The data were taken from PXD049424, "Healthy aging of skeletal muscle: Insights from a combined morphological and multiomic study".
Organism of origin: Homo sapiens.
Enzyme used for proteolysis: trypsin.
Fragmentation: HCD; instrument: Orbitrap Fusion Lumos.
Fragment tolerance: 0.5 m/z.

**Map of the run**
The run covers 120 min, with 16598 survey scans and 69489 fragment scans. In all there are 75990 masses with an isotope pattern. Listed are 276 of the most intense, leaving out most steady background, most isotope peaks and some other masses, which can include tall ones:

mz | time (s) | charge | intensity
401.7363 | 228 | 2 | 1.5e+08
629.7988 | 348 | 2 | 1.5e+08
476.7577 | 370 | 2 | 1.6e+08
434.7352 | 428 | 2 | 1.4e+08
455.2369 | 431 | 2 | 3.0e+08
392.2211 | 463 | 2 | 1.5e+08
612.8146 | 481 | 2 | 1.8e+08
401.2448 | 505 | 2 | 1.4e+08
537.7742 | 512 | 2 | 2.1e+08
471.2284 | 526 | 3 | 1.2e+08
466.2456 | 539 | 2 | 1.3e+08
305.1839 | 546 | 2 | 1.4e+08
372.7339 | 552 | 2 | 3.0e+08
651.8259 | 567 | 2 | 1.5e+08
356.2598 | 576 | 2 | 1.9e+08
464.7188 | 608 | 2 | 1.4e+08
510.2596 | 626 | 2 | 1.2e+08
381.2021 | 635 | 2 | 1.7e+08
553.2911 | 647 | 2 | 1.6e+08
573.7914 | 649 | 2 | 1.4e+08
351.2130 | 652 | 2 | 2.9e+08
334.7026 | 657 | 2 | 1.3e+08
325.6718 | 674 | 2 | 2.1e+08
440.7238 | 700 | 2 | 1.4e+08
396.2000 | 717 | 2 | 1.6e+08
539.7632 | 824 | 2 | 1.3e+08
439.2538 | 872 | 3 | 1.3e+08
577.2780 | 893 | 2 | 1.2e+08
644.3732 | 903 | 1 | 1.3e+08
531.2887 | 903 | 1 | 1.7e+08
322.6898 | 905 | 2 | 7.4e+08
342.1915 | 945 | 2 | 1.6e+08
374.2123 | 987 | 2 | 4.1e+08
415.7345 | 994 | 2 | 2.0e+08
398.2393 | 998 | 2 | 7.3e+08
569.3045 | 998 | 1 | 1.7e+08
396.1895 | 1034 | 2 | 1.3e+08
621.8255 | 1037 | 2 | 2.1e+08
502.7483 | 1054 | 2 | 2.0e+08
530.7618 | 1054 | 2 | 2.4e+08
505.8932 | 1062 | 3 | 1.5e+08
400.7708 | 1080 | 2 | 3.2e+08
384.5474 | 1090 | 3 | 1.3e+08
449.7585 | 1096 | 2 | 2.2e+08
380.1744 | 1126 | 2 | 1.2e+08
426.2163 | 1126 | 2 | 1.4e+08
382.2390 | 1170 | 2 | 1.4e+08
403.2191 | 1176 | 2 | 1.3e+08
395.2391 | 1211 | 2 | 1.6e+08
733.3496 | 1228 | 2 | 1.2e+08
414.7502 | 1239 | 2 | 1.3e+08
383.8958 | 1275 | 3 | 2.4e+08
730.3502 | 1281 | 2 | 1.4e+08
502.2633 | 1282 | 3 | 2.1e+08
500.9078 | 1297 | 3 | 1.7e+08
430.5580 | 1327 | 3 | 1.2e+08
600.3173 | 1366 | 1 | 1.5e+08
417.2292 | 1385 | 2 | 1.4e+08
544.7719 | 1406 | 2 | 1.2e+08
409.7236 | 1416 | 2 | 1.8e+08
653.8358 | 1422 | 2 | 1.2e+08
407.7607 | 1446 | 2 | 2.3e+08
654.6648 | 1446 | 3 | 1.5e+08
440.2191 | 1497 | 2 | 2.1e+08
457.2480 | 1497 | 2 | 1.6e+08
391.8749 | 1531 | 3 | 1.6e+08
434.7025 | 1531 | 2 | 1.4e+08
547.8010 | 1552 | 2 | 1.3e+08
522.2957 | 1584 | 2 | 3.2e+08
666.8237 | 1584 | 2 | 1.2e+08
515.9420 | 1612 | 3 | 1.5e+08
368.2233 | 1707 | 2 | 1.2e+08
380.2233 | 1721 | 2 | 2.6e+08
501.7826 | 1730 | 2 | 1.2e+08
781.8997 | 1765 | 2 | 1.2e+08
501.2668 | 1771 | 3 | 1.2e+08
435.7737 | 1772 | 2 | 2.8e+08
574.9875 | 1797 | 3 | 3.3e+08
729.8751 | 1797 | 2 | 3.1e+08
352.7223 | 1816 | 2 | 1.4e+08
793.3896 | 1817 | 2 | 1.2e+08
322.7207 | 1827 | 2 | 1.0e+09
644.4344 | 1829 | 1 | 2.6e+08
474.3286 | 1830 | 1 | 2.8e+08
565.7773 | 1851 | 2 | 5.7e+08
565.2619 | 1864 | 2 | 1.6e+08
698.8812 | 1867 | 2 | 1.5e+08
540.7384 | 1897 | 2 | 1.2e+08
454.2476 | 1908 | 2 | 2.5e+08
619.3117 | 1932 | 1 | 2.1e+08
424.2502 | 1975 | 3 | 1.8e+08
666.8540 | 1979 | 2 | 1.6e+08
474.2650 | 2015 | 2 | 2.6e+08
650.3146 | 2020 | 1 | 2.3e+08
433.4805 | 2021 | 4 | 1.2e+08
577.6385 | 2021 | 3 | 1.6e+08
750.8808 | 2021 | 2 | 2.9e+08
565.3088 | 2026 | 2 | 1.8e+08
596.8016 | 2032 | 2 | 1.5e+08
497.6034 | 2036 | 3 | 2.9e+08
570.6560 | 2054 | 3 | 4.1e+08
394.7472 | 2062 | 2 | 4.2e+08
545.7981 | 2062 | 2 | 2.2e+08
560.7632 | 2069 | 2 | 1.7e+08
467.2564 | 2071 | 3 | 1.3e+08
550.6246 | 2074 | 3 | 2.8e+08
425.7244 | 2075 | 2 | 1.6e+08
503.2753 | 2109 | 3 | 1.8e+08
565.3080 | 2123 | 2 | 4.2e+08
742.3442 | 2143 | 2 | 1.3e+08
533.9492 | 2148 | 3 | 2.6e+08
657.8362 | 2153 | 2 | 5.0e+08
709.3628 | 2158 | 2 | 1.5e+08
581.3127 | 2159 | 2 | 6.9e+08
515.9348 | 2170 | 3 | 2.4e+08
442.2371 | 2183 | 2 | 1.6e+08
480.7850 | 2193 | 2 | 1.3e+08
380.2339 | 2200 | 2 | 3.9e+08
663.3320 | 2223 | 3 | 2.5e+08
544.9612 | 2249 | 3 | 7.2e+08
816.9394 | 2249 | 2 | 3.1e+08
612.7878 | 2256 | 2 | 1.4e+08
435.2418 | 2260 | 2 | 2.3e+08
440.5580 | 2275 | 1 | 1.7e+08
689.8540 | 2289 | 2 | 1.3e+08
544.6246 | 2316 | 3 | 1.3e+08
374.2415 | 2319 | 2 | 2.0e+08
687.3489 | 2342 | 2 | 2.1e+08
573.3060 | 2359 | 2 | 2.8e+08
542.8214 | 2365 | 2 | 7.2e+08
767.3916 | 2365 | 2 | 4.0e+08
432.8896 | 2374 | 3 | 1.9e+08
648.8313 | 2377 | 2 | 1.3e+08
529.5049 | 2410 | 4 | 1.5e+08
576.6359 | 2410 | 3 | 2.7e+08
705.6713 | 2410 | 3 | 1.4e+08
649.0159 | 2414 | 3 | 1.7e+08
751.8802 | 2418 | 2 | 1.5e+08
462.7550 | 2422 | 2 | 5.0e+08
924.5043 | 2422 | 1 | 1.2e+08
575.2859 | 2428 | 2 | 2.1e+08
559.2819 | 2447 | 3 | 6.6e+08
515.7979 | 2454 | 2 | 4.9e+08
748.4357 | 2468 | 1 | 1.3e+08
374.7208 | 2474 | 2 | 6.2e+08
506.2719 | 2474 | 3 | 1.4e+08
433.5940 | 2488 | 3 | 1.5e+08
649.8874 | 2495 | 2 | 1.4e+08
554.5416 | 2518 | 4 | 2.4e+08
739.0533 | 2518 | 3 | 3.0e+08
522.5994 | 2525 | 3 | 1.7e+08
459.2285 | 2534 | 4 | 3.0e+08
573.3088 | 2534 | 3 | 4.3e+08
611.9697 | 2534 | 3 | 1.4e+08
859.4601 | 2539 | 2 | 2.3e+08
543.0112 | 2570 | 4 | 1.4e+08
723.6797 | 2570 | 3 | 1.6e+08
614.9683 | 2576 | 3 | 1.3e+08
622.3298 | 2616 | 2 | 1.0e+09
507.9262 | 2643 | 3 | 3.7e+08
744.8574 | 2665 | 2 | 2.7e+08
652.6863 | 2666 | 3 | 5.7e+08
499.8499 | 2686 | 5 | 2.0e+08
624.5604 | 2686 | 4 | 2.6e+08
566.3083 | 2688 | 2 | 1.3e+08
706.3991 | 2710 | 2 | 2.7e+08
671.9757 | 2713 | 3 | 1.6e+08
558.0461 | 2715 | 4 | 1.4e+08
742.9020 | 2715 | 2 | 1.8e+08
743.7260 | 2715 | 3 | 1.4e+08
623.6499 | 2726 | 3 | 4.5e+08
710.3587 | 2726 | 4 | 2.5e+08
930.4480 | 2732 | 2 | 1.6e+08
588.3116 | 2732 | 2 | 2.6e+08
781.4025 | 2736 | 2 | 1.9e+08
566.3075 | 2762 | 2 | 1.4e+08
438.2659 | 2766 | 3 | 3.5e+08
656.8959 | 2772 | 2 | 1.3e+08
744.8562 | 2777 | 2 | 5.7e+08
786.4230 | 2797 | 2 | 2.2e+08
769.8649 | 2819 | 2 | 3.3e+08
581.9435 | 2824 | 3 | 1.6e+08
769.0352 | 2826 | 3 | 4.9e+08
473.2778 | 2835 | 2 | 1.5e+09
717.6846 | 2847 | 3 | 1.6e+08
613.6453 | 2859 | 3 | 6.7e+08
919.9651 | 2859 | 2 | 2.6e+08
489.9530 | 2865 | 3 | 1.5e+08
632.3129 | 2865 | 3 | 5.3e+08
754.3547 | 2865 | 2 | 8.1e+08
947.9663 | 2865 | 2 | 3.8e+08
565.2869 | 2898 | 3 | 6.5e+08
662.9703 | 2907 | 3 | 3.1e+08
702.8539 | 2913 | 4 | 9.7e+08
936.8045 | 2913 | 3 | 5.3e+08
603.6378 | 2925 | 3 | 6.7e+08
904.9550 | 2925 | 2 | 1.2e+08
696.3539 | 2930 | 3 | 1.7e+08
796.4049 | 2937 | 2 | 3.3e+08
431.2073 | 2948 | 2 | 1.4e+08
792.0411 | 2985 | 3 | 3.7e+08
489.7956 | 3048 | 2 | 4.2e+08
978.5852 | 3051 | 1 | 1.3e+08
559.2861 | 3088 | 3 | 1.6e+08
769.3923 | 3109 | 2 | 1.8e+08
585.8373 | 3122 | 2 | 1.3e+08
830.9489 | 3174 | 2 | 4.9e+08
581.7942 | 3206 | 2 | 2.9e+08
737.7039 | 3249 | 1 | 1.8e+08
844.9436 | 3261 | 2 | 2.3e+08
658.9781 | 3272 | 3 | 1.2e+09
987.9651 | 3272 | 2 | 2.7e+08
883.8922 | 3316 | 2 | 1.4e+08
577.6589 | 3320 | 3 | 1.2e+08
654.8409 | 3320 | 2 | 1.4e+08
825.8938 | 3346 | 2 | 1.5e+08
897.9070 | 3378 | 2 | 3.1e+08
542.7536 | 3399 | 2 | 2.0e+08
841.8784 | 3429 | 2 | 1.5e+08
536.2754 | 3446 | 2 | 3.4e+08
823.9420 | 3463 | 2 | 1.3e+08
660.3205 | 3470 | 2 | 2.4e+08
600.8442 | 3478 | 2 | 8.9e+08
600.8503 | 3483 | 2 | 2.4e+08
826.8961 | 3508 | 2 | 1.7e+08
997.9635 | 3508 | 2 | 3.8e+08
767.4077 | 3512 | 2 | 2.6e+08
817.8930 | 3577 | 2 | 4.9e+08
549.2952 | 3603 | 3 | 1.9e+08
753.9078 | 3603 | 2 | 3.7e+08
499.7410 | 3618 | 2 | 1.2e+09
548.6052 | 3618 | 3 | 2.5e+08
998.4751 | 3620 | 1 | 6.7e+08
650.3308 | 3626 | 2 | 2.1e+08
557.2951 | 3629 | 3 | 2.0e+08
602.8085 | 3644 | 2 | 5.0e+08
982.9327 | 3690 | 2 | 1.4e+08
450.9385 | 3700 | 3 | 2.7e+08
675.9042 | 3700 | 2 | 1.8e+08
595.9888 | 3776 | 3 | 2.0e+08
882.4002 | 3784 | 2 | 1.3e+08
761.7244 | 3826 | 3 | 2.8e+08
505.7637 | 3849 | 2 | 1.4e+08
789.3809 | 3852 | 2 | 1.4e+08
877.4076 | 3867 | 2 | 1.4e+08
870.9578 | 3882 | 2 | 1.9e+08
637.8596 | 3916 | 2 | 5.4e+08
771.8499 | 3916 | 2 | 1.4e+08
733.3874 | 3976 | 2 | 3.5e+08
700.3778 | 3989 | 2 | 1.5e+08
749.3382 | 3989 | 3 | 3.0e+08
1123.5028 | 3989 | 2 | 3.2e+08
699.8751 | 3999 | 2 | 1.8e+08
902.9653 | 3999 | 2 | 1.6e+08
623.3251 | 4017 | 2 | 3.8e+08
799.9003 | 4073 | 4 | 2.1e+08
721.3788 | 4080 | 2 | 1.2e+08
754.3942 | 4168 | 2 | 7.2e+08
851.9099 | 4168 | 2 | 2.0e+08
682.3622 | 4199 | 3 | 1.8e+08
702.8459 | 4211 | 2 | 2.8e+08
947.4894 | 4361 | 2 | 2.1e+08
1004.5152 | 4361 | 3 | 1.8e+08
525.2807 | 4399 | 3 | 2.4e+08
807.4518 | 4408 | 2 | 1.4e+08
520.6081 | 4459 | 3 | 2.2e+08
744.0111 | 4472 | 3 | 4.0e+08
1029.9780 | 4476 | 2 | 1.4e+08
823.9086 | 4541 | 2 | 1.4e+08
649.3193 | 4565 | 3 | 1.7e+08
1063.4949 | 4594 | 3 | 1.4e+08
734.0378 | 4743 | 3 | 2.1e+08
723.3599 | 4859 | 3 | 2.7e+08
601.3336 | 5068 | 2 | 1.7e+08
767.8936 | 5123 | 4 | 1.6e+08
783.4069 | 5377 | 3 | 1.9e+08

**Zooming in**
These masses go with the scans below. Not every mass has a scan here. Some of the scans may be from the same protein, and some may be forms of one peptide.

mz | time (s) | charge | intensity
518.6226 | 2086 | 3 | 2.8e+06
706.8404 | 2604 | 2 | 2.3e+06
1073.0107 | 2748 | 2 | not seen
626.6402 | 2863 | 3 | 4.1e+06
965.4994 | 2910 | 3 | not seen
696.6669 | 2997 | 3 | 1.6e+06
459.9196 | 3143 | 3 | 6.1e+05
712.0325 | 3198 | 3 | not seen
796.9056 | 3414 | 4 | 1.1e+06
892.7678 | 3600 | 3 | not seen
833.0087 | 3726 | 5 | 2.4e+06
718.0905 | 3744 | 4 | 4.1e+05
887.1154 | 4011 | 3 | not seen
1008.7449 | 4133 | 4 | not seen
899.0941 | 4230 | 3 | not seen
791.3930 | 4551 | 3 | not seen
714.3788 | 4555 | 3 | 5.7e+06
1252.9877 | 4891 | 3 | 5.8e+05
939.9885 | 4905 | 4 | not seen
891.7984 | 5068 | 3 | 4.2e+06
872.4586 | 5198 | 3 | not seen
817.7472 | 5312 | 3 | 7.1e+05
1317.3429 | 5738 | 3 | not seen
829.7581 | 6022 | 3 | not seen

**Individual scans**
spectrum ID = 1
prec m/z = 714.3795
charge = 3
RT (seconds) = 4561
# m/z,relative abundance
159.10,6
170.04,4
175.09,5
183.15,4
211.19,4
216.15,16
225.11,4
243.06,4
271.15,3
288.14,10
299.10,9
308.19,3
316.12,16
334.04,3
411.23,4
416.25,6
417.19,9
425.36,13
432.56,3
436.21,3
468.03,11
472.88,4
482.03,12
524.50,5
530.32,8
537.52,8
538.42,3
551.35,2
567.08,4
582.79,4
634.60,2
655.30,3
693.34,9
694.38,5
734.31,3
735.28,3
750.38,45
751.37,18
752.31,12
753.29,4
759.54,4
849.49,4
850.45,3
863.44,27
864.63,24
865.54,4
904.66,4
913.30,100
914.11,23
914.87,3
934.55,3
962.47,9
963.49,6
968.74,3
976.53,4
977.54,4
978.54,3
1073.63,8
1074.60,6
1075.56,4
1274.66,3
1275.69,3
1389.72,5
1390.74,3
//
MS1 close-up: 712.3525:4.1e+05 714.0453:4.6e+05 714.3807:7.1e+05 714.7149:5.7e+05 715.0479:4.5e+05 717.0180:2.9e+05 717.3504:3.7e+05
Ion assignments: y1 +R 175.09; y3 +IE 417.19; y4 +I 530.32; y5 +Y 693.34; y6 +G 750.38; y7 +L 863.44; y8 +I 976.53; y9 +P 1073.63; y9²⁺ 537.52; y12 +GGS 1274.66; y13 +D 1389.72; y14²⁺ +K 759.54; y17²⁺ +PPL 913.30; y18²⁺ +E 977.54; b2 +WE 316.12; b11²⁺ 582.79; b2-NH3 299.10; b6-NH3 734.31; b9-H2O 962.47; a2 288.14; b9-H2O²⁺ or b9-NH3²⁺ 482.03; y5 13C 694.38; b9-H2O 13C 963.49; y9 13C 1074.60
Match: WEPPLKDGGSPILGYIIER at M+1, probability 90%
Source protein: Titin (TTN, Q8WZ42)

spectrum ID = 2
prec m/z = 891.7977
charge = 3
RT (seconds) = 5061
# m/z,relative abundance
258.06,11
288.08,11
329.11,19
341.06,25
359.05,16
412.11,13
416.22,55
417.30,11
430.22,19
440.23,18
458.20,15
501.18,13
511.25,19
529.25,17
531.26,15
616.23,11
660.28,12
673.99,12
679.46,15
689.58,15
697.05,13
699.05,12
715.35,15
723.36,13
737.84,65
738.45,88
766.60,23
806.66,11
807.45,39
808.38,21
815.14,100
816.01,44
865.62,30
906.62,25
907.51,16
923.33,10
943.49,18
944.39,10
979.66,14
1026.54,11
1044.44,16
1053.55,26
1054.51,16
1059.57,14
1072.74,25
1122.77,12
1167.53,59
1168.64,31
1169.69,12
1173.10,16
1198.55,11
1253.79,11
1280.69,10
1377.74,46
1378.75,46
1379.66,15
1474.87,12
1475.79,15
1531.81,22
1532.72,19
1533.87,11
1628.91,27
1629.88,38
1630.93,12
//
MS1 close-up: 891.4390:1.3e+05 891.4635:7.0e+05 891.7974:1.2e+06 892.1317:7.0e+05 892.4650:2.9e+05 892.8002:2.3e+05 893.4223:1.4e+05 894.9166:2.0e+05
Ion assignments: y3 +IRK 416.22; y4 +D 531.26; y5 +E 660.28; y6 +F 807.45; y7 +V 906.62; y8 +F 1053.55; y9 +N 1167.53; y10 +I 1280.69; y11 +P 1377.74; y11²⁺ 689.58; y12 +P 1474.87; y12²⁺ 737.84; y13 +G 1531.81; y13²⁺ 766.60; y14 +P 1628.91; y14²⁺ 815.14; y15²⁺ +T 865.62; y16²⁺ +D 923.33; y17²⁺ +L 979.66; y19²⁺ +SV 1072.74; y21²⁺ +TV 1173.10; b3 +APC[Carbamidomethyl] 329.11; b4 +T 430.22; b5 +V 529.25; b6 +S 616.23; b7 +V 715.35; b9 +LD 943.49; b10 +T 1044.44; b12 +PG 1198.55; b14²⁺ +PP 697.05; b4-H2O 412.11; b5-H2O 511.25; b10-H2O 1026.54; y3 13C 417.30; y6 13C 808.38; y7 13C 907.51; b9 13C 944.39; y8 13C 1054.51; y9 13C 1168.64; y11 13C 1378.75; y13 13C 1532.72
Match: APC[Carbamidomethyl]TVSVLDTPGPPINFVFEDIRK at M+1, probability 90%
Source protein: Titin (TTN, Q8WZ42)

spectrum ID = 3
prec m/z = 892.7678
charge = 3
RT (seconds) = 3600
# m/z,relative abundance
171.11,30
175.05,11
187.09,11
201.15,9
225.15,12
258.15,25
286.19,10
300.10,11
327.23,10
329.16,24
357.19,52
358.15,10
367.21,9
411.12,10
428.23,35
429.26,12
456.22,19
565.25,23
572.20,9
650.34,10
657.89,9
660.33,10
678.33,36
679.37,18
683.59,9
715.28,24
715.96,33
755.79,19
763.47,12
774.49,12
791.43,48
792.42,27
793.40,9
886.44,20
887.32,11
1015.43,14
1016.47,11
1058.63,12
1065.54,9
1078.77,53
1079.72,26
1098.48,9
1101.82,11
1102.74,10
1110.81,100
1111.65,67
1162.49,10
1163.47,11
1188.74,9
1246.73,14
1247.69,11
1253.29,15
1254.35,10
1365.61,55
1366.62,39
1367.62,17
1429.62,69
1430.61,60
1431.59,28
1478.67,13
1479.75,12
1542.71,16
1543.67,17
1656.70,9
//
Ion assignments: y1 +R 175.05; y4 +YSF 572.20; y7 +GQE 886.44; y8 +E 1015.43; y9 +M[Oxidation] 1162.49; y12 +PGL 1429.62; y12²⁺ 715.28; y13 +L 1542.71; y19²⁺ 1110.81; y21²⁺ +GV 1188.74; y22²⁺ +E 1253.29; b2 +VA 171.11; b3 +E 300.10; b4 +G 357.19; b5 +V 456.22; b12 1246.73; a4 329.16; a5 428.23; b4 13C 358.15; y7 13C 887.32; y8 13C 1016.47; b12 13C 1247.69; y12 13C 1430.61; y13 13C 1543.67
Match: VAEGVPTTQHLLPGLM[Oxidation]EGQEYSFR at M+1, probability 30%; or VAEGVPTTQ[Deamidated]HLLPGLM[Oxidation]EGQEYSFR, probability 25%; or VAEGVPTTQ[Deamidated]HLLP[Oxidation]GLMEGQEYSFR, probability 20%
Source protein: Titin (TTN, Q8WZ42), if the peptide is right

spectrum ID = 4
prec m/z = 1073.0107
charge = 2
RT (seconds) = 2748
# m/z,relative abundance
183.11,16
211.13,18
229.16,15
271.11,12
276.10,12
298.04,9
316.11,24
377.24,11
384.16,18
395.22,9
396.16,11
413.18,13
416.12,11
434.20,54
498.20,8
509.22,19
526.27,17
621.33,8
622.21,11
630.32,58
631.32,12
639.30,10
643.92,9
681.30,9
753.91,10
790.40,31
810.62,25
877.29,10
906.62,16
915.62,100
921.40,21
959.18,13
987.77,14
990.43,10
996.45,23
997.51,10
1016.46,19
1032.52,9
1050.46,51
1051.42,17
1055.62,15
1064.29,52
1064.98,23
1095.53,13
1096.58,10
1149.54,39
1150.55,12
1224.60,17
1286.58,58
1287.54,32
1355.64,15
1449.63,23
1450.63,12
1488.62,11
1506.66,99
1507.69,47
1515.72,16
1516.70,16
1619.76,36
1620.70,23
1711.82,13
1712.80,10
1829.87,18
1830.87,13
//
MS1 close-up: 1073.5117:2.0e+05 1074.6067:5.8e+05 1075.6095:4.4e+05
Ion assignments: y2 +EK 276.10; y3 +T 377.24; y4 +G 434.20; y6 +PV 630.32; y7 +C[Carbamidomethyl] 790.40; y8 +M 921.40; y9 +E 1050.46; y10 +V 1149.54; y11 +H 1286.58; y11²⁺ 643.92; y12 +Y 1449.63; y13 +G 1506.66; y13²⁺ 753.91; y14 +I 1619.76; y14²⁺ 810.62; y16 +PI 1829.87; y16²⁺ 915.62; y17²⁺ +S 959.18; y19²⁺ +GG 1016.46; b3 +NGG 229.16; b4 +S 316.11; b5 +P 413.18; b6 +I 526.27; b7 +I 639.30; b10 +GYH 996.45; b11 +V 1095.53; b12 +E 1224.60; b13 +M 1355.64; b14 +C[Carbamidomethyl] 1515.72; b16 +PV 1711.82; y4-H2O 416.12; y9-H2O 1032.52; y13-H2O 1488.62; y16-H2O²⁺ 906.62; b3-H2O 211.13; b4-H2O 298.04; b5-H2O 395.22; b5-NH3 396.16; b6-NH3 509.22; b7-H2O 621.33; b7-NH3 622.21; a6 498.20; precursor-H2O²⁺ 1064.29; y6 13C 631.32; b10 13C 997.51; y9 13C 1051.42; b11 13C 1096.58; y10 13C 1150.55; y11 13C 1287.54; y12 13C 1450.63; y13 13C 1507.69; b14 13C 1516.70; y14 13C 1620.70; b16 13C 1712.80; y16 13C 1830.87
Match: NGGSPIIGYHVEMC[Carbamidomethyl]PVGTEK, probability 99%
Source protein: Titin (TTN, Q8WZ42)

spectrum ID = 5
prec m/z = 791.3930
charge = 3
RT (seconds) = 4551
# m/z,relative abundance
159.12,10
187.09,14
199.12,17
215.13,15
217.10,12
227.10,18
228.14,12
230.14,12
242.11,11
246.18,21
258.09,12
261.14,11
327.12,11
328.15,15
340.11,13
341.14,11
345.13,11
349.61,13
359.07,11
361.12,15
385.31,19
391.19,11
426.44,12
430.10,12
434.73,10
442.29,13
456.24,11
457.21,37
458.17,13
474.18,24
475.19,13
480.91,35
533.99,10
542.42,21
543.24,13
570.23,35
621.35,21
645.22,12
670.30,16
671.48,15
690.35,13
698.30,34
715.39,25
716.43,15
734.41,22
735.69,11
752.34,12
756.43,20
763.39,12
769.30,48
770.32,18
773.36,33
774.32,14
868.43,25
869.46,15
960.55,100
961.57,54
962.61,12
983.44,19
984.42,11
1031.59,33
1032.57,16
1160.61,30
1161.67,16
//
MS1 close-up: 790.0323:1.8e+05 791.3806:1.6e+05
Ion assignments: y2 +VK 246.18; y3 +D 361.12; y4 +L 474.18; y5 +F 621.35; y6 +I 734.41; y8 +PE 960.55; y8²⁺ 480.91; y9 +A 1031.59; y10 +E 1160.61; b2 +PT 199.12; b3 +E 328.15; b4 +E 457.21; b5 +I 570.23; b6 +Q 698.30; b7 +A 769.30; b8 +V 868.43; b9 +D 983.44; y4-H2O 456.24; b7-NH3 752.34; a6 670.30; b4 13C 458.17; b7 13C 770.32; b8 13C 869.46; y8 13C 961.57; b9 13C 984.42; y9 13C 1032.57; y10 13C 1161.67
Match: PTEEIQAVDTQEAPEIFLDVK, probability 90%
Source protein: Titin (TTN, Q8WZ42)

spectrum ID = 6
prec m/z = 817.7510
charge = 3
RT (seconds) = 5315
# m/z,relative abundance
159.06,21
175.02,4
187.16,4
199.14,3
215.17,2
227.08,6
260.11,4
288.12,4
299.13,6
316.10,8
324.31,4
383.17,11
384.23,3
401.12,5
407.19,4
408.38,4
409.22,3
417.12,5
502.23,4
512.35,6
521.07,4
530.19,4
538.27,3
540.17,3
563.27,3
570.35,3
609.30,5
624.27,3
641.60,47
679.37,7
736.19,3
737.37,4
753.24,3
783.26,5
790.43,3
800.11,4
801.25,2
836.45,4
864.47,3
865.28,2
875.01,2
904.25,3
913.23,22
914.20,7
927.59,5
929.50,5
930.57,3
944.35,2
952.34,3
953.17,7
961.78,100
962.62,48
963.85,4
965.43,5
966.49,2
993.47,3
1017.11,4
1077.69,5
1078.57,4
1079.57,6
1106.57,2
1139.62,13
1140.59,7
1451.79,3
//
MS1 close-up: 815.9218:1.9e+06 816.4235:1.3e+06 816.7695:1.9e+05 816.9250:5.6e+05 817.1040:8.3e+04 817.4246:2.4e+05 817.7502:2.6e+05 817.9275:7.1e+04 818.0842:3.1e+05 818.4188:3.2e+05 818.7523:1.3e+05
Ion assignments: y1 +R 175.02; y3 +LE 417.12; y5 +YV 679.37; y7 +LH 929.50; y9 +PI 1139.62; y9²⁺ 570.35; y13 1451.79; y14²⁺ +F 800.11; y15²⁺ +E 864.47; y16²⁺ +P 913.23; y17²⁺ +P 961.78; y17³⁺ 641.60; b2 +LT 215.17; b3 +W 401.12; b4 +E 530.19; b3-H2O 383.17; b5-H2O 609.30; a2 187.16; a4 502.23; imm W 159.06; b3-H2O 13C 384.23; y7 13C 930.57; y9 13C 1140.59
Match: LTWEPPEFD[Dehydrated]GGTPILHYVLER, probability 65%; or LTWEPPEFDGGT[Dehydrated]PILHYVLER, probability 20%
Too few site-determining ions to place the modification firmly.
Source protein: Titin (TTN, Q8WZ42)

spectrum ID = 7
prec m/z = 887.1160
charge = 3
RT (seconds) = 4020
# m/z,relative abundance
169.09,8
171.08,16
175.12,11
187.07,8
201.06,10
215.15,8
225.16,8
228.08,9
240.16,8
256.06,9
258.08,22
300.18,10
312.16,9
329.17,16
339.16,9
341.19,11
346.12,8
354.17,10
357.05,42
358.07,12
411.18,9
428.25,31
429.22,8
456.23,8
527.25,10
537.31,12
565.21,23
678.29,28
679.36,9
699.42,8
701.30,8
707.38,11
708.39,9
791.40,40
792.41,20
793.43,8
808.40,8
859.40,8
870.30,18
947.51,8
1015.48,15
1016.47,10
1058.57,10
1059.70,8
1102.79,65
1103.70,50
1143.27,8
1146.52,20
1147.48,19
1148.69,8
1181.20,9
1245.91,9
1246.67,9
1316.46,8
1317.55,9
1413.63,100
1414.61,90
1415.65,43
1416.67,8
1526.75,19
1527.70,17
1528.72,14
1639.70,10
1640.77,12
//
Ion assignments: y1 +R 175.12; y5 701.30; y8 +EGQ 1015.48; y9 +M 1146.52; y11 +GL 1316.46; y12 +P 1413.63; y12²⁺ 707.38; y13 +L 1526.75; y14 +L 1639.70; y19²⁺ 1102.79; b2 +VA 171.08; b3 +E 300.18; b4 +G 357.05; b5 +V 456.23; b12 1246.67; y20-H2O²⁺ 1143.27; b4-H2O 339.16; a4 329.17; a5 428.25; b4 13C 358.07; y8 13C 1016.47; y12 13C 1414.61; y13 13C 1527.70; y14 13C 1640.77
Match: VAEGVPTTQHLLPGLMEGQEYSFR, probability 90%
Source protein: Titin (TTN, Q8WZ42)

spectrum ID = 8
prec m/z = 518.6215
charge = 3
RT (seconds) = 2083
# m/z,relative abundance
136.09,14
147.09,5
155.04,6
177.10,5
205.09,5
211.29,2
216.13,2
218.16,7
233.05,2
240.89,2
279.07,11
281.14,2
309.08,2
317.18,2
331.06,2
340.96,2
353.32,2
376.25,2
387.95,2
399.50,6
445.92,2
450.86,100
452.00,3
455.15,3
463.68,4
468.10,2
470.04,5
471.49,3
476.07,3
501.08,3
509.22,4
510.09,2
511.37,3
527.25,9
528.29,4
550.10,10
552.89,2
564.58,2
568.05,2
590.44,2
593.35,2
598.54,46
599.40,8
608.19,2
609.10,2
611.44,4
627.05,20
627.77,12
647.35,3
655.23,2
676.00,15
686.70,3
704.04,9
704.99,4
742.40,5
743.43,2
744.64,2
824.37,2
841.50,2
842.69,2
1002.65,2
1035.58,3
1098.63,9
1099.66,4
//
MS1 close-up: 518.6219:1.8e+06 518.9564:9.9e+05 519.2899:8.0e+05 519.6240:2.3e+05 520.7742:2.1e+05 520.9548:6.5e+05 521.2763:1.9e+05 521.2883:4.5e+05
Ion assignments: y1 +K 147.09; y2 +A 218.16; y3 +V 317.18; y5 +PL 527.25; y7 +SK 742.40; y8 +V 841.50; y10 +PC[Carbamidomethyl] 1098.63; y10²⁺ 550.10; y11²⁺ +P 598.54; y12²⁺ +G 627.05; y14²⁺ +GP 704.04; b2 +FG 205.09; a2 177.10; y5 13C 528.29; y7 13C 743.43; y10 13C 1099.66
Match: FGPGPPC[Carbamidomethyl]VSKPLVAK, probability 99%
Source protein: Titin (TTN, Q8WZ42)

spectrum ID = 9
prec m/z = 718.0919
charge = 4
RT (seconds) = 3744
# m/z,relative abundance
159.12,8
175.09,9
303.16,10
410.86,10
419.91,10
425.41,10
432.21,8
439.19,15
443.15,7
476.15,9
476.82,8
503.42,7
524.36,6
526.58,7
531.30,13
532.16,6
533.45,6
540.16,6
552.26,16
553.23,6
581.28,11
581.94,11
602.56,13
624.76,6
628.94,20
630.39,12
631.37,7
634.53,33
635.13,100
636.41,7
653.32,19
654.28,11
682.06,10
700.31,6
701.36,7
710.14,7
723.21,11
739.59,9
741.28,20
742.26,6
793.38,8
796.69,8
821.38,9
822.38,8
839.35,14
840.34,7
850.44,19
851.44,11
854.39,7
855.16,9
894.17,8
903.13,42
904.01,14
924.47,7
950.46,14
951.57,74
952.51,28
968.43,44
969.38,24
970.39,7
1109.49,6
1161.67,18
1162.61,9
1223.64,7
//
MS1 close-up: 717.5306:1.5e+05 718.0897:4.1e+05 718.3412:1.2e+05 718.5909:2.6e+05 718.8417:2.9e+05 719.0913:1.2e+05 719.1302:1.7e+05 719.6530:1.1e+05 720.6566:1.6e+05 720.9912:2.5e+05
Ion assignments: y1 +R 175.09; y2 +K 303.16; y3 +E 432.21; y4 +V 531.30; y5 +V 630.39; y6 +Y 793.38; y7 +G 850.44; y10 +PLT 1161.67; y10²⁺ 581.28; y11²⁺ +S 624.76; y13²⁺ +GG 682.06; y14²⁺ +D 739.59; y16²⁺ +DD 854.39; y17²⁺ +P 903.13; y17³⁺ 602.56; y18³⁺ +P 635.13; y20²⁺ +WE 1109.49; b4 439.19; b5 +L 552.26; b6 +T 653.32; b7 +W 839.35; b8 +E 968.43; b10²⁺ +PP 581.94; b16²⁺ 855.16; b7-H2O 821.38; b8-H2O 950.46; y8 or y18²⁺ 951.57; imm W 159.12; y4 13C 532.16; b5 13C 553.23; b7 13C 840.34; y7 13C 851.44; b8 13C 969.38
Match: DSVHLTWEPPDDDGGSPLTGYVVEKR, probability 90%
Source protein: Titin (TTN, Q8WZ42)

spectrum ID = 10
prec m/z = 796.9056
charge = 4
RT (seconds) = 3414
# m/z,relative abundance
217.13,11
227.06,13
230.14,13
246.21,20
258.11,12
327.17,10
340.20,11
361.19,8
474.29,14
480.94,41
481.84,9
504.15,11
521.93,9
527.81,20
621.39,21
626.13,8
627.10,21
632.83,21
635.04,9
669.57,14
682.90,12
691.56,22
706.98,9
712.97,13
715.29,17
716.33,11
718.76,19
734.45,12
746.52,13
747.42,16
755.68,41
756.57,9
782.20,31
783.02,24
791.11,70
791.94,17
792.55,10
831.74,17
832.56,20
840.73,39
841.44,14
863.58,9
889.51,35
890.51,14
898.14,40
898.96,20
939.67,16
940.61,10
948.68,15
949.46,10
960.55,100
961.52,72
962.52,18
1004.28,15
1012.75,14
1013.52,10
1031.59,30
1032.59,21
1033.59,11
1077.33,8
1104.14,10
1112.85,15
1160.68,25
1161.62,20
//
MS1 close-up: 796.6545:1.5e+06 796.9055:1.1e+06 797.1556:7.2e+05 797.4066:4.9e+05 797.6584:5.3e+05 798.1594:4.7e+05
Ion assignments: y2 +VK 246.21; y3 +D 361.19; y4 +L 474.29; y5 +F 621.39; y6 +I 734.45; y7 +E 863.58; y8 +P 960.55; y8²⁺ 480.94; y9 +A 1031.59; y10 +E 1160.68; b3 +Q[Deamidated]GA 258.11; b14²⁺ 755.68; b16²⁺ +AV 840.73; b20²⁺ 1077.33; b4-H2O 327.17; b17-H2O²⁺ 889.51; b21-H2O²⁺ 1104.14; a3 230.14; precursor-H2O⁴⁺ 792.55; y8 13C 961.52; y9 13C 1032.59
Match: Q[Deamidated]GASKPSRPTEEIQAVDTQEAPEIFLDVK, probability 35%; or QGASKPSRPTEEIQ[Deamidated]AVDTQEAPEIFLDVK, probability 25%; or QGASKPSRPTEEIQAVDTQ[Deamidated]EAPEIFLDVK, probability 25%; or QGASKPSRPTEEIQAVDTQEAPEIFLDVK at M+1, probability 5%
Source protein: Titin (TTN, Q8WZ42)

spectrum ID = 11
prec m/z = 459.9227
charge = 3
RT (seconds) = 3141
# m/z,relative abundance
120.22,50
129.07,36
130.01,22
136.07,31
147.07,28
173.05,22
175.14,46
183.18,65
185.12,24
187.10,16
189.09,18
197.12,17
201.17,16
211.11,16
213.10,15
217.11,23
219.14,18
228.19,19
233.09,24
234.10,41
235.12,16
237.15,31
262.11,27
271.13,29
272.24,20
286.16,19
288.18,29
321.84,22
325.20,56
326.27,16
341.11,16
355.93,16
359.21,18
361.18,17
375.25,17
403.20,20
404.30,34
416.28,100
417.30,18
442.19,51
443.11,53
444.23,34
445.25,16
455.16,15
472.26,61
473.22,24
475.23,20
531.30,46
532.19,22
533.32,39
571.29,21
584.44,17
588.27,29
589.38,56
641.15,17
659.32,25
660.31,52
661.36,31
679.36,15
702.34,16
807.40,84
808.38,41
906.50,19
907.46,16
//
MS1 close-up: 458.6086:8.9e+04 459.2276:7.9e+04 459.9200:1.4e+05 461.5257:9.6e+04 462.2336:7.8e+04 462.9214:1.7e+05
Ion assignments: y1 +K 147.07; y3 +IR 416.28; y4 +D 531.30; y5 +E 660.31; y6 +F 807.40; y6²⁺ 404.30; y7 +V 906.50; y9²⁺ +NF 584.44; y10²⁺ +I 641.15; b2 +PI 211.11; b3 +N 325.20; b4 +F 472.26; b5 +V 571.29; y1-H2O 129.07; b4-NH3 455.16; a2 183.18; b5²⁺ or y2-NH3 286.16; imm F 120.22; y3 13C 417.30; b4 13C 473.22; y4 13C 532.19; y6 13C 808.38
Match: PINFVFEDIRK, probability 99%
Source protein: Titin (TTN, Q8WZ42)

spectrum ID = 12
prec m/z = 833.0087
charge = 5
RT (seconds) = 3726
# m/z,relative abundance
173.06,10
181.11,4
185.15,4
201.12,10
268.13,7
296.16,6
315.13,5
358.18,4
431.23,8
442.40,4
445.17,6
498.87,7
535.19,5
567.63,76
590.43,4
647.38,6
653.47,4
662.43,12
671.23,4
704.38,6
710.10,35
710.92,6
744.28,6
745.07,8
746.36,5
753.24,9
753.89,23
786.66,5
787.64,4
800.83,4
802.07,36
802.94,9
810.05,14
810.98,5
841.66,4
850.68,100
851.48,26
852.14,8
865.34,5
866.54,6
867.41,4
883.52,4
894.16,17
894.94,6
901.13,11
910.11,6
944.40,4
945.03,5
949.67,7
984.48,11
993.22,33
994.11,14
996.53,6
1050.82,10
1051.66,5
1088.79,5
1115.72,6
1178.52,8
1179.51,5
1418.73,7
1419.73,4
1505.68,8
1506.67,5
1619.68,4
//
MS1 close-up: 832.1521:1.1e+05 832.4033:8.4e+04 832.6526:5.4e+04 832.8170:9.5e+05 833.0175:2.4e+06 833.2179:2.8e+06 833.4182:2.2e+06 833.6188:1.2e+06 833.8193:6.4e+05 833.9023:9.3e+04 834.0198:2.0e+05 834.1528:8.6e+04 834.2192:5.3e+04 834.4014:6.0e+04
Ion assignments: y4 431.23; y6 +TD 647.38; y7 +V 746.36; y8 +H 883.52; y8²⁺ 442.40; y9 +L 996.53; y9²⁺ 498.87; y13 1418.73; y13²⁺ 710.10; y14 +S 1505.68; y15²⁺ +P 802.07; y16²⁺ +P 850.68; y17²⁺ +S 894.16; y19²⁺ +PT 993.22; y20²⁺ +D 1050.82; b2 +AE 201.12; b4 +N[Deamidated]E 445.17; b12²⁺ 590.43; b15²⁺ +PTE 753.89; b16 +I 1619.68; y8-H2O 865.34; a2 173.06; y13 13C 1419.73
Match: AEN[Deamidated]EAGVGHPSEPTEILSIEDPTSPPSPPLDLHVTDAGRK, probability 25%
Source protein: Titin (TTN, Q8WZ42), if the peptide is right

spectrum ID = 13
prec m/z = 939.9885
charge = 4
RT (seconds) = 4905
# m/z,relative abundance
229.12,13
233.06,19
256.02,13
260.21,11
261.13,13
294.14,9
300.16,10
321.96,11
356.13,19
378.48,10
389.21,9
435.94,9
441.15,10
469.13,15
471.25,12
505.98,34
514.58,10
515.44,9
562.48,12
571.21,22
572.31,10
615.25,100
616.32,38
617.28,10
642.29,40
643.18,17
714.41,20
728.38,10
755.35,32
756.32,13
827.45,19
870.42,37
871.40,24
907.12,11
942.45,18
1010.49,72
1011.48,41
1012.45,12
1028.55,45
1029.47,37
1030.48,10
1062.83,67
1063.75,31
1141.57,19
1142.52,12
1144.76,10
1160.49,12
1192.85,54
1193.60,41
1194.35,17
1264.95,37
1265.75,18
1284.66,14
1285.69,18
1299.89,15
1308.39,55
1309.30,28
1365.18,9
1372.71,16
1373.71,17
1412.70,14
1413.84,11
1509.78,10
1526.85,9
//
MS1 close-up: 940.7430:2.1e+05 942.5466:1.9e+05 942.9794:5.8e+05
Ion assignments: y2 +IK 260.21; y3 +E 389.21; y5 +PE 615.25; y6 +V 714.41; y7 +I 827.45; y11 1284.66; y12 +K 1412.70; y20²⁺ 1192.85; y22²⁺ +GS 1264.95; y23²⁺ +S 1308.39; y24²⁺ +I 1365.18; b5 571.21; b6 +A 642.29; b6²⁺ 321.96; b7 +L 755.35; b7²⁺ 378.48; b8 +D 870.42; b8²⁺ 435.94; b9²⁺ +A 471.25; b10 +S 1028.55; b11 +I 1141.57; b14 +SGS 1372.71; b4-NH3 441.15; b10-H2O 1010.49; y15²⁺ or b18-H2O²⁺ 907.12; y18²⁺ or y29³⁺ 1062.83; b5 13C 572.31; y5 13C 616.32; b6 13C 643.18; b7 13C 756.32; b8 13C 871.40; b10-H2O 13C 1011.48; b10 13C 1029.47; b11 13C 1142.52; b14 13C 1373.71; y12 13C 1413.84
Match: RGDEIALDASISGSPYPTITWIKDENVIVPEEIK at M+1, probability 75%; or RGDEIALDASISGSPYPTITWIKDEN[Deamidated]VIVPEEIK, probability 10%
Either deamidation, or the instrument picked a heavier isotope.
Source protein: Titin (TTN, Q8WZ42), if the peptide is right

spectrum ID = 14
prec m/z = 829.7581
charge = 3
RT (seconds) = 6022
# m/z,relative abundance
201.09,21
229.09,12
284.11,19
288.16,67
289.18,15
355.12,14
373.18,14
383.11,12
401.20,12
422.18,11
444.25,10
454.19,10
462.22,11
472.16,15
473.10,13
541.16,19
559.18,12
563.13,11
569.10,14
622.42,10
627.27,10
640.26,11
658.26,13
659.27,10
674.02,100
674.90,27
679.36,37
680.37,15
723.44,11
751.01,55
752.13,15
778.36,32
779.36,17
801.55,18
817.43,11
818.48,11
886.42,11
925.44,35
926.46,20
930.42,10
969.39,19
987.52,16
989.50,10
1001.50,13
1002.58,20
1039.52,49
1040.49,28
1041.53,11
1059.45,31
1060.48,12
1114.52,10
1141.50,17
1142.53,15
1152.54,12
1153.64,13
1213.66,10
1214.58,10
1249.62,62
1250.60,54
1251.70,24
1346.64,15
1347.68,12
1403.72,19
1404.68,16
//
Ion assignments: y2 +IR 288.16; y5 +FED 679.36; y6 +V 778.36; y7 +F 925.44; y8 +N 1039.52; y9 +I 1152.54; y10 +P 1249.62; y11 +P 1346.64; y11²⁺ 674.02; y12 +G 1403.72; y13²⁺ +P 751.01; y14²⁺ +T 801.55; b4 373.18; b5 +V 472.16; b6 +S 559.18; b7 +V 658.26; b9 +LD 886.42; b10 +T 987.52; b12 +PG 1141.50; b4-H2O 355.12; b5-H2O 454.19; b6-H2O 541.16; b7-H2O 640.26; b10-H2O or b19-H2O²⁺ 969.39; y5 13C 680.37; y6 13C 779.36; y7 13C 926.46; y8 13C 1040.49; b12 13C 1142.53; y10 13C 1250.60; y11 13C 1347.68; y12 13C 1404.68
Match: APCTVSVLDTPGPPINFVFEDIR, probability 99%
Source protein: Titin (TTN, Q8WZ42)

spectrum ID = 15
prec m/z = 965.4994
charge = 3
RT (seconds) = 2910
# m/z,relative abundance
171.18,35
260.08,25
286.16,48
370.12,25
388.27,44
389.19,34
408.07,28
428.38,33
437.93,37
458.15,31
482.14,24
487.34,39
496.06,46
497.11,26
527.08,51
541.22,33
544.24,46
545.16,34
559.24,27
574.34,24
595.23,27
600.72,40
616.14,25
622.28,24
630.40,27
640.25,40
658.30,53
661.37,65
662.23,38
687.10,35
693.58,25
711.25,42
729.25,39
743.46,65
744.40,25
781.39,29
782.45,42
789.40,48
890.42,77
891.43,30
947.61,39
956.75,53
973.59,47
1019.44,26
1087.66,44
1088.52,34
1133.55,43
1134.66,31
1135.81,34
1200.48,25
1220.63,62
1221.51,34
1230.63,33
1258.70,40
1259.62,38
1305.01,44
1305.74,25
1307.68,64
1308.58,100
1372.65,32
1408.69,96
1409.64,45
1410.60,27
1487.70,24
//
Ion assignments: y2 +LK 260.08; y3 +Q 388.27; y4 +V 487.34; y5 +S 574.34; y6 +S 661.37; y7 +Q 789.40; y8 +T 890.42; y9 +Q[Deamidated] 1019.44; y12 +SSD 1308.58; y21²⁺ 1135.81; y22²⁺ +E 1200.48; y24²⁺ +PI 1305.01; b2 +VA 171.18; b3 +D 286.16; b7 781.39; b12 1258.70; b13 +N 1372.65; b13²⁺ 687.10; b14²⁺ +L 743.46; y3-H2O 370.12; y8 13C 891.43; b12 13C 1259.62
Match: VADPIERPSPPVNLTSSDQ[Deamidated]TQSSVQLK, probability 60%; or VADPIERPSPPVNLTSSDQTQSSVQLK at M+1, probability 15%; or VADPIERPSPPVNLTSSDQTQ[Deamidated]SSVQLK, probability 10%
Source protein: Titin (TTN, Q8WZ42)

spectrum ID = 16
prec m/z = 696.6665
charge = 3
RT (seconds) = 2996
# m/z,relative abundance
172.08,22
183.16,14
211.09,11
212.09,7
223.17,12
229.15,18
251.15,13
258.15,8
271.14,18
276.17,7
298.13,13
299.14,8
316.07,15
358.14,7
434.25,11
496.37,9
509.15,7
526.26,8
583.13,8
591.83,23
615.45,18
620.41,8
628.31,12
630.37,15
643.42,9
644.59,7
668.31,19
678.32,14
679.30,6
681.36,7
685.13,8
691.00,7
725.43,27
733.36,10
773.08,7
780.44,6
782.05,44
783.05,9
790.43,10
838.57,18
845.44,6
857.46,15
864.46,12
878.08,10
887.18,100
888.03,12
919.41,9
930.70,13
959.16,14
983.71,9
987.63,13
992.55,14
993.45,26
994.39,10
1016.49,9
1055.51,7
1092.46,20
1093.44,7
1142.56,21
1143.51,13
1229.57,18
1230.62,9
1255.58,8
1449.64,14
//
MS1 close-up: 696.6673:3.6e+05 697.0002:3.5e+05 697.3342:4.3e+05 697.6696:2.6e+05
Compared with scan 4, this peptide measures about 57.03 Da lighter. Shared peaks include that scan's b3, b4, b6, y2, y4 and y6. Moved by the same mass: that scan's y7 to 733.36, y8 to 864.46, y9 to 993.45, y10 to 1092.46, y11 to 1229.57.
Ion assignments: y2 +EK 276.17; y4 +GT 434.25; y6 +PV 630.37; y7 +C 733.36; y8 +M 864.46; y9 +E 993.45; y10 +V 1092.46; y11 +H 1229.57; y11²⁺ 615.45; y13 +GY 1449.64; y13²⁺ 725.43; y14²⁺ +I 782.05; y15²⁺ +I 838.57; y16²⁺ +P 887.18; y16³⁺ 591.83; y17²⁺ +S 930.70; y18²⁺ +G 959.16; y19²⁺ +G 987.63; b2 +NG 172.08; b3 +G 229.15; b4 +S 316.07; b6 +PI 526.26; y2-H2O 258.15; y14-H2O²⁺ 773.08; y16-H2O²⁺ 878.08; b3-H2O 211.09; b4-H2O 298.13; b6-NH3 509.15; b13²⁺ or b8-H2O 678.32; precursor-H2O³⁺ 691.00; y9 13C 994.39; y10 13C 1093.44; y11 13C 1230.62
Match: NGGSPIIGYHVEMCPVGTEK, probability 99%
Source protein: Titin (TTN, Q8WZ42)

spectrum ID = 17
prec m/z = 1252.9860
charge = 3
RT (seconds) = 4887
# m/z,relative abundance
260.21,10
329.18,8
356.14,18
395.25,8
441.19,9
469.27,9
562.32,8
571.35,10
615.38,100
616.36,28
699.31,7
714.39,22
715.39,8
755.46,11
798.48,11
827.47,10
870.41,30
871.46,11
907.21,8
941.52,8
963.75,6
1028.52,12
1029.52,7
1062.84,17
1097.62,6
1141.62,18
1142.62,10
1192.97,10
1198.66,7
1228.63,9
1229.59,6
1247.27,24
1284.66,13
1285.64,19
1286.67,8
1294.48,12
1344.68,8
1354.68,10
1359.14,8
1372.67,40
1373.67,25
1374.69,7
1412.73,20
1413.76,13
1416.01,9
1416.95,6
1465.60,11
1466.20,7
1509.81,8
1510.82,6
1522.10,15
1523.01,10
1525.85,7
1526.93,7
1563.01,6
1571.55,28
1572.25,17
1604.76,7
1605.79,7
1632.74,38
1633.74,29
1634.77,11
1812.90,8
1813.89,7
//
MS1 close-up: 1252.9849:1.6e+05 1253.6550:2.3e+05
Ion assignments: y2 +IK 260.21; y5 +PEE 615.38; y6 +V 714.39; y7 +I 827.47; y11 1284.66; y12 +K 1412.73; y13 +I 1525.85; y20²⁺ 1192.97; b3 +RGD 329.18; b7 755.46; b8 +D 870.41; b9 +A 941.52; b10 +S 1028.52; b11 +I 1141.62; b12 +S 1228.63; b13 +G 1285.64; b14 +S 1372.67; b16 +PY 1632.74; b24²⁺ 1294.48; b25²⁺ +E 1359.14; b26²⁺ +N 1416.01; b27²⁺ +V 1465.60; b28²⁺ +I 1522.10; b29²⁺ +V 1571.55; b4-NH3 441.19; b14-H2O 1354.68; a14 1344.68; a16 1604.76; b5 or b11²⁺ 571.35; y18²⁺ or y29³⁺ 1062.84; y5 13C 616.36; y6 13C 715.39; b8 13C 871.46; b10 13C 1029.52; b11 13C 1142.62; b12 13C 1229.59; b13 13C 1286.67; b14 13C 1373.67; y12 13C 1413.76; y13 13C 1526.93; b16 13C 1633.74
Match: RGDEIALDASISGSPYPTITWIKDENVIVPEEIK at M+1, probability 95%
Source protein: Titin (TTN, Q8WZ42)

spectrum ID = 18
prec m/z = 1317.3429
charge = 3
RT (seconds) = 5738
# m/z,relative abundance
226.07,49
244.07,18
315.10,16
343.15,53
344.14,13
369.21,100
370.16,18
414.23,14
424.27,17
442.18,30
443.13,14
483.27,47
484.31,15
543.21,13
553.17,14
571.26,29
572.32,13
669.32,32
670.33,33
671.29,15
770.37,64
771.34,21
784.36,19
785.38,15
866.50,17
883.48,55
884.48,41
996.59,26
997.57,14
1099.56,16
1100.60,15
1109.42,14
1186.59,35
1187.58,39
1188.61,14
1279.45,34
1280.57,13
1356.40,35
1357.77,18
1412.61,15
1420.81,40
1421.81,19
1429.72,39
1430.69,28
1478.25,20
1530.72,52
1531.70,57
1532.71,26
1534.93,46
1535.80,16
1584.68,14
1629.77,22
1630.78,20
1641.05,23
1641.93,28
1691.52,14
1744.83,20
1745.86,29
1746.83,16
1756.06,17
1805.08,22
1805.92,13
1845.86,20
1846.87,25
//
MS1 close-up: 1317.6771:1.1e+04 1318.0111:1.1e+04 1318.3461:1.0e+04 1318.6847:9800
Ion assignments: y3 +PPR 369.21; y4 +N 483.27; y5 +W 669.32; y6 +T 770.37; y9 +CLL 1099.56; y10 +S 1186.59; y12 +NE 1429.72; y13 +T 1530.72; y14 +V 1629.77; y15 +D 1744.83; y16 +T 1845.86; y23²⁺ 1279.45; y25²⁺ +PG 1356.40; y30²⁺ 1641.05; b3 +ATA 244.07; b4 +V 343.15; b6 +VE 571.26; b7 +V 670.33; b8 +N 784.36; y12-NH3 1412.61; y32-H2O²⁺ 1745.86; b3-H2O 226.07; b5-H2O 424.27; a5 414.23; b9-NH3 or y7-NH3 866.50; y7 or b9 883.48; y8 or b10 996.59; y3 13C 370.16; y4 13C 484.31; b6 13C 572.32; b7 13C 671.29; y6 13C 771.34; y12 13C 1430.69; y13 13C 1531.70; y14 13C 1630.78; y16 13C 1846.87
Match: ATAVVEVNVLDKPGPPAAFDITDVTNESCLLTWNPPR, probability 99%
Source protein: Titin (TTN, Q8WZ42)

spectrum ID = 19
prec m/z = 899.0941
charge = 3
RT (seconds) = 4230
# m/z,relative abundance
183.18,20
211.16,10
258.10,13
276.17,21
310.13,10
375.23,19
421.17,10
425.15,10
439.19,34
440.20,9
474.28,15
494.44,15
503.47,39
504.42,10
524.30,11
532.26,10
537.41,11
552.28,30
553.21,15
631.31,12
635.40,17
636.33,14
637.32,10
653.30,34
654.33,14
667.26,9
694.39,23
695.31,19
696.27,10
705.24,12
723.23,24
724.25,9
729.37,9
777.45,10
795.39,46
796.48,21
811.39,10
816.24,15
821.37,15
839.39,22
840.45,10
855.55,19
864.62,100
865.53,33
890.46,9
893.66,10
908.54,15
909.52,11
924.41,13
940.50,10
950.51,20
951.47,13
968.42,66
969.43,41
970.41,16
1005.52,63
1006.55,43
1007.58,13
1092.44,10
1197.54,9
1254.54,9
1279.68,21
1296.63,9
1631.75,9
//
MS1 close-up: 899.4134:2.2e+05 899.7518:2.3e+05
Ion assignments: y2 +EK 276.17; y3 +V 375.23; y4 +V 474.28; y5 +Y 637.32; y6 +G 694.39; y7 +T 795.39; y8 +L 908.54; y9 +P 1005.52; y9²⁺ 503.47; y16²⁺ 816.24; y17²⁺ +P 864.62; y22²⁺ 1197.54; b4 439.19; b5 +L 552.28; b6 +T 653.30; b7 +W 839.39; b8 +E 968.42; y2-H2O 258.10; y7-H2O 777.45; y8-H2O 890.46; y17-H2O²⁺ 855.55; b4-H2O 421.17; b6-H2O 635.40; b7-H2O 821.37; b8-H2O 950.51; a7 811.39; a5 or b9-H2O²⁺ 524.30; b4 13C 440.20; b5 13C 553.21; b6 13C 654.33; y7 13C 796.48; b7 13C 840.45; y8 13C 909.52; b8-H2O 13C 951.47; b8 13C 969.43; y9 13C 1006.55
Match: DSVHLTWEPPDDD[Dehydrated]GGSPLTGYVVEK, probability 25%; or DSVHLTWEPPDD[Dehydrated]DGGSPLTGYVVEK, probability 25%; or DSVHLTWEPPD[Dehydrated]DDGGSPLTGYVVEK, probability 25%; or DSVHLTWEPPDDDGGS[Dehydrated]PLTGYVVEK, probability 10%
Too few site-determining ions to place the modification firmly.
Source protein: Titin (TTN, Q8WZ42)

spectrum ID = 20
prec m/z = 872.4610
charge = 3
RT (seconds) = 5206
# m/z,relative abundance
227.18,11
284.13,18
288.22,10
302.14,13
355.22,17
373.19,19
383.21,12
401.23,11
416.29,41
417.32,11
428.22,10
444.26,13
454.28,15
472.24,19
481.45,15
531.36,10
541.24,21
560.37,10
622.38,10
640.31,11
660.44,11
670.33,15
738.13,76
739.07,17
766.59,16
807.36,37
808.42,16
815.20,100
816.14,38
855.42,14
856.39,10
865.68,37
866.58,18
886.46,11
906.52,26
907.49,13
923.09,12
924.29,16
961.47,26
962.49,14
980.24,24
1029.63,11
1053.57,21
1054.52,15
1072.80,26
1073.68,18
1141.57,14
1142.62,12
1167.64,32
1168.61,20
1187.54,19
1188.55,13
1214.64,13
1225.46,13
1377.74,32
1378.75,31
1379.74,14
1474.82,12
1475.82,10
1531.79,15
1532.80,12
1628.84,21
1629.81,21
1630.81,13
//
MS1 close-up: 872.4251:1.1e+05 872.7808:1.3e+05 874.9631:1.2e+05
Compared with scan 14, the neutral mass is about 128.11 Da heavier. Recurring here: scan 14's b4, b5, b9 and b12. Shifted by that mass: scan 14's y2 to 416.29 (y3 here), y5 to 807.36 (y6 here), y6 to 906.52 (y7 here), y7 to 1053.57 (y8 here), y8 to 1167.64 (y9 here).
Ion assignments: y3 +IRK 416.29; y4 +D 531.36; y5 +E 660.44; y6 +F 807.36; y7 +V 906.52; y8 +F 1053.57; y9 +N 1167.64; y11 +PI 1377.74; y12 +P 1474.82; y12²⁺ 738.13; y13 +G 1531.79; y13²⁺ 766.59; y14 +P 1628.84; y14²⁺ 815.20; y15²⁺ +T 865.68; y16²⁺ +D 923.09; y19²⁺ +SVL 1072.80; b4 373.19; b5 +V 472.24; b9 886.46; b12 +TPG 1141.57; b17²⁺ 855.42; b4-H2O 355.22; b6-H2O 541.24; b7-H2O 640.31; y3 13C 417.32; y6 13C 808.42; y7 13C 907.49; y8 13C 1054.52; b12 13C 1142.62; y9 13C 1168.61; y11 13C 1378.75; y12 13C 1475.82; y13 13C 1532.80; y14 13C 1629.81
Match: APCTVSVLDTPGPPINFVFEDIRK, probability 99%
Source protein: Titin (TTN, Q8WZ42)

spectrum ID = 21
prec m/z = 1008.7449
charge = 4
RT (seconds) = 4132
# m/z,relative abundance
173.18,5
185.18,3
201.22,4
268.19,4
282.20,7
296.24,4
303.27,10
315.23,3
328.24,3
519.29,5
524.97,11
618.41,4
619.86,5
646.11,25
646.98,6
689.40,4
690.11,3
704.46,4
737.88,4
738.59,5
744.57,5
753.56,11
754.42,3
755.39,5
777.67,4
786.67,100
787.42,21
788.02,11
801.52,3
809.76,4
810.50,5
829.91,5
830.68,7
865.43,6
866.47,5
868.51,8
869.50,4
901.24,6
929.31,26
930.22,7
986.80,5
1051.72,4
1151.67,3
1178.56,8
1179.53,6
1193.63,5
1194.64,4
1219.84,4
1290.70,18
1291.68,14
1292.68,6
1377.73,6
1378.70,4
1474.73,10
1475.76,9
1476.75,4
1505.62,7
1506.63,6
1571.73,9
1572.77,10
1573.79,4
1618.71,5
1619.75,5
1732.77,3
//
Ion assignments: y3 +AGR 303.27; y5 +TD 519.29; y6 +V 618.41; y7 +H 755.39; y8 +L 868.51; y11 +PLD 1193.63; y12 +P 1290.70; y12²⁺ 646.11; y13 +S 1377.73; y14 +P 1474.73; y14²⁺ 737.88; y15 +P 1571.73; y15²⁺ 786.67; y16²⁺ +S 829.91; y18²⁺ +PT 929.31; y19²⁺ +D 986.80; b2 +AE 201.22; b3 +N 315.23; b9 865.43; b12 +PSE 1178.56; b15 +PTE 1505.62; b15²⁺ 753.56; b16 +I 1618.71; a2 173.18; y8 13C 869.50; b12 13C 1179.53; y11 13C 1194.64; y12 13C 1291.68; y13 13C 1378.70; y14 13C 1475.76; b15 13C 1506.63; y15 13C 1572.77; b16 13C 1619.75
Match: AENEAGVGHPSEPTEILSIEDPTSPPSPPLDLHVTDAGR, probability 99%
Source protein: Titin (TTN, Q8WZ42)

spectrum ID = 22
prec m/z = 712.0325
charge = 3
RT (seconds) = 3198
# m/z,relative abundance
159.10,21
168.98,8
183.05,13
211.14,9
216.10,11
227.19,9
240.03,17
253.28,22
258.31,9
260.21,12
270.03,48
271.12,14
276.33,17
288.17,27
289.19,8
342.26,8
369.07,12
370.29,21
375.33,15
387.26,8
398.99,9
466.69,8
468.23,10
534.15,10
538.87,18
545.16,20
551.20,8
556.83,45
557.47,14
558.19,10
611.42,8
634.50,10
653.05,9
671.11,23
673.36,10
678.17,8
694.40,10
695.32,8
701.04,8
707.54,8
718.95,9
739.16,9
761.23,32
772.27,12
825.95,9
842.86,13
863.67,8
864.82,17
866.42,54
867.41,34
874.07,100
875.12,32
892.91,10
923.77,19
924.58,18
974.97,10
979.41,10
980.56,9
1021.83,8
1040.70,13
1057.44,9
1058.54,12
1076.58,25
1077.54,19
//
Ion assignments: y2 +EK 276.33; y3 +V 375.33; y7 866.42; y8 +I 979.41; y9 +P 1076.58; y9²⁺ 538.87; y14²⁺ 761.23; y16²⁺ +PE 874.07; y17²⁺ +V 923.77; b2 +WT 288.17; b3 +V 387.26; b10 1057.44; b12²⁺ +PI 634.50; b2-H2O 270.03; a2 260.21; imm W 159.10; y7 13C 867.41; y9 13C 1077.54
Match: WTVPEKDGGSPITNYIVEK at M+1, probability 70%; or WTVPEKDGGSPITN[Deamidated]YIVEK, probability 15%
Either deamidation, or the instrument picked a heavier isotope.
Source protein: Titin (TTN, Q8WZ42)

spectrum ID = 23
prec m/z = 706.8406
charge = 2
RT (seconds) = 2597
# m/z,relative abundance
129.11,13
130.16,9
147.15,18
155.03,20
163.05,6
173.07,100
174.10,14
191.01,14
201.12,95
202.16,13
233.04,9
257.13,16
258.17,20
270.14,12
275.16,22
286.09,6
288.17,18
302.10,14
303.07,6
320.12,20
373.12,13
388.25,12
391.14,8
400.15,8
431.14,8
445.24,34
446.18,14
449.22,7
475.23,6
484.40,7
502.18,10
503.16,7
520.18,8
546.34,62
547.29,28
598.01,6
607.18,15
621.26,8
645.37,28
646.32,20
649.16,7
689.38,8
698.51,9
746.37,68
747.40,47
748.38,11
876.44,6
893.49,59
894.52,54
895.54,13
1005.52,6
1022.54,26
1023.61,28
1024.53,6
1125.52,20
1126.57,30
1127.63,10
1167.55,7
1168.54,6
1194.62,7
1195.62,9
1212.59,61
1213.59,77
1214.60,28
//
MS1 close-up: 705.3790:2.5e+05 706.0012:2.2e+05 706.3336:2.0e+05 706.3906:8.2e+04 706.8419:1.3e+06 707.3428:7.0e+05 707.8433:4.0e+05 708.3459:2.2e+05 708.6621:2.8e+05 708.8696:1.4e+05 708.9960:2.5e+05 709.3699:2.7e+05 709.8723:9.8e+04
Ion assignments: y1 +K 147.15; y2 +Q 275.16; y3 +L 388.25; y4 +G 445.24; y5 +T 546.34; y6 +V 645.37; y7 +T 746.37; y8 +F 893.49; y9 +E 1022.54; y10 +C 1125.52; y11 +S 1212.59; b2 +AE 201.12; b3 +S 288.17; b4 +C 391.14; b5 +E 520.18; y1-H2O 129.11; y2-H2O 257.13; y2-NH3 258.17; y8-NH3 876.44; y9-NH3 1005.52; y11-H2O 1194.62; y11-NH3 1195.62; b3-H2O 270.14; b4-H2O 373.12; b5-H2O 502.18; b6-H2O 649.16; a2 173.07; y4 13C 446.18; y5 13C 547.29
Match: AESCEFTVTGLQK, probability 99%
Source protein: Titin (TTN, Q8WZ42)

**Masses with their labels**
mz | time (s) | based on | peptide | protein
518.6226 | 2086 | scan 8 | FGPGPPC[Carbamidomethyl]VSKPLVAK | TTN
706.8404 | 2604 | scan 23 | AESCEFTVTGLQK | TTN
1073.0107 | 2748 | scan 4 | NGGSPIIGYHVEMC[Carbamidomethyl]PVGTEK | TTN
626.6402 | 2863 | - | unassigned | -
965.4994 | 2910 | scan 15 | VADPIERPSPPVNLTSSDQ[Deamidated]TQSSVQLK (modification uncertain) | TTN
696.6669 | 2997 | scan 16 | NGGSPIIGYHVEMCPVGTEK | TTN
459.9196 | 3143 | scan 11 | PINFVFEDIRK | TTN
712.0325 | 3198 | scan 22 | WTVPEKDGGSPITNYIVEK at M+1 (uncertain) | TTN
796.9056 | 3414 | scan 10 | Q[Deamidated]GASKPSRPTEEIQAVDTQEAPEIFLDVK (modification uncertain) | TTN
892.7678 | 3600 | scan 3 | VAEGVPTTQHLLPGLM[Oxidation]EGQEYSFR at M+1 (only a guess) | TTN, if the peptide is right
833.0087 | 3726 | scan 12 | AEN[Deamidated]EAGVGHPSEPTEILSIEDPTSPPSPPLDLHVTDAGRK (only a guess) | TTN, if the peptide is right
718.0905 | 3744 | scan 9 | DSVHLTWEPPDDDGGSPLTGYVVEKR | TTN
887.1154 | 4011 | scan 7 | VAEGVPTTQHLLPGLMEGQEYSFR | TTN
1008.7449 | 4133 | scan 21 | AENEAGVGHPSEPTEILSIEDPTSPPSPPLDLHVTDAGR | TTN
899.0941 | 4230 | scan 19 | DSVHLTWEPPDDD[Dehydrated]GGSPLTGYVVEK (site uncertain) | TTN
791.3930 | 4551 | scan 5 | PTEEIQAVDTQEAPEIFLDVK | TTN
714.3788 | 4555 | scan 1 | WEPPLKDGGSPILGYIIER at M+1 | TTN
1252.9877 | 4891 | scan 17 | RGDEIALDASISGSPYPTITWIKDENVIVPEEIK at M+1 | TTN
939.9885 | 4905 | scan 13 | RGDEIALDASISGSPYPTITWIKDENVIVPEEIK at M+1 (uncertain) | TTN, if the peptide is right
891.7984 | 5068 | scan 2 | APC[Carbamidomethyl]TVSVLDTPGPPINFVFEDIRK at M+1 | TTN
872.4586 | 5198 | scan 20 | APCTVSVLDTPGPPINFVFEDIRK | TTN
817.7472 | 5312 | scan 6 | LTWEPPEFD[Dehydrated]GGTPILHYVLER (site uncertain) | TTN
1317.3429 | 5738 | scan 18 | ATAVVEVNVLDKPGPPAAFDITDVTNESCLLTWNPPR | TTN
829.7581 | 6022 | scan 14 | APCTVSVLDTPGPPINFVFEDIR | TTN

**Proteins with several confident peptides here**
- Scans 1, 2, 4, 5, 6, 7, 8, 9, 10, 11, 14, 15, 16, 17, 18, 19, 20, 21, 22 and 23: 18 peptides of Titin (TTN, Q8WZ42). These scans cover residues 14070-14082, 14212-14257, 14429-14454, 14594-14622, 14699-14735, 14960-14983, 15031-15049, 15187-15225, 15238-15257, 15425-15445, 15620-15653, 15719-15742 and 15810-15824 of its 34350 residues. Scans 3, 12 and 13 may belong here too.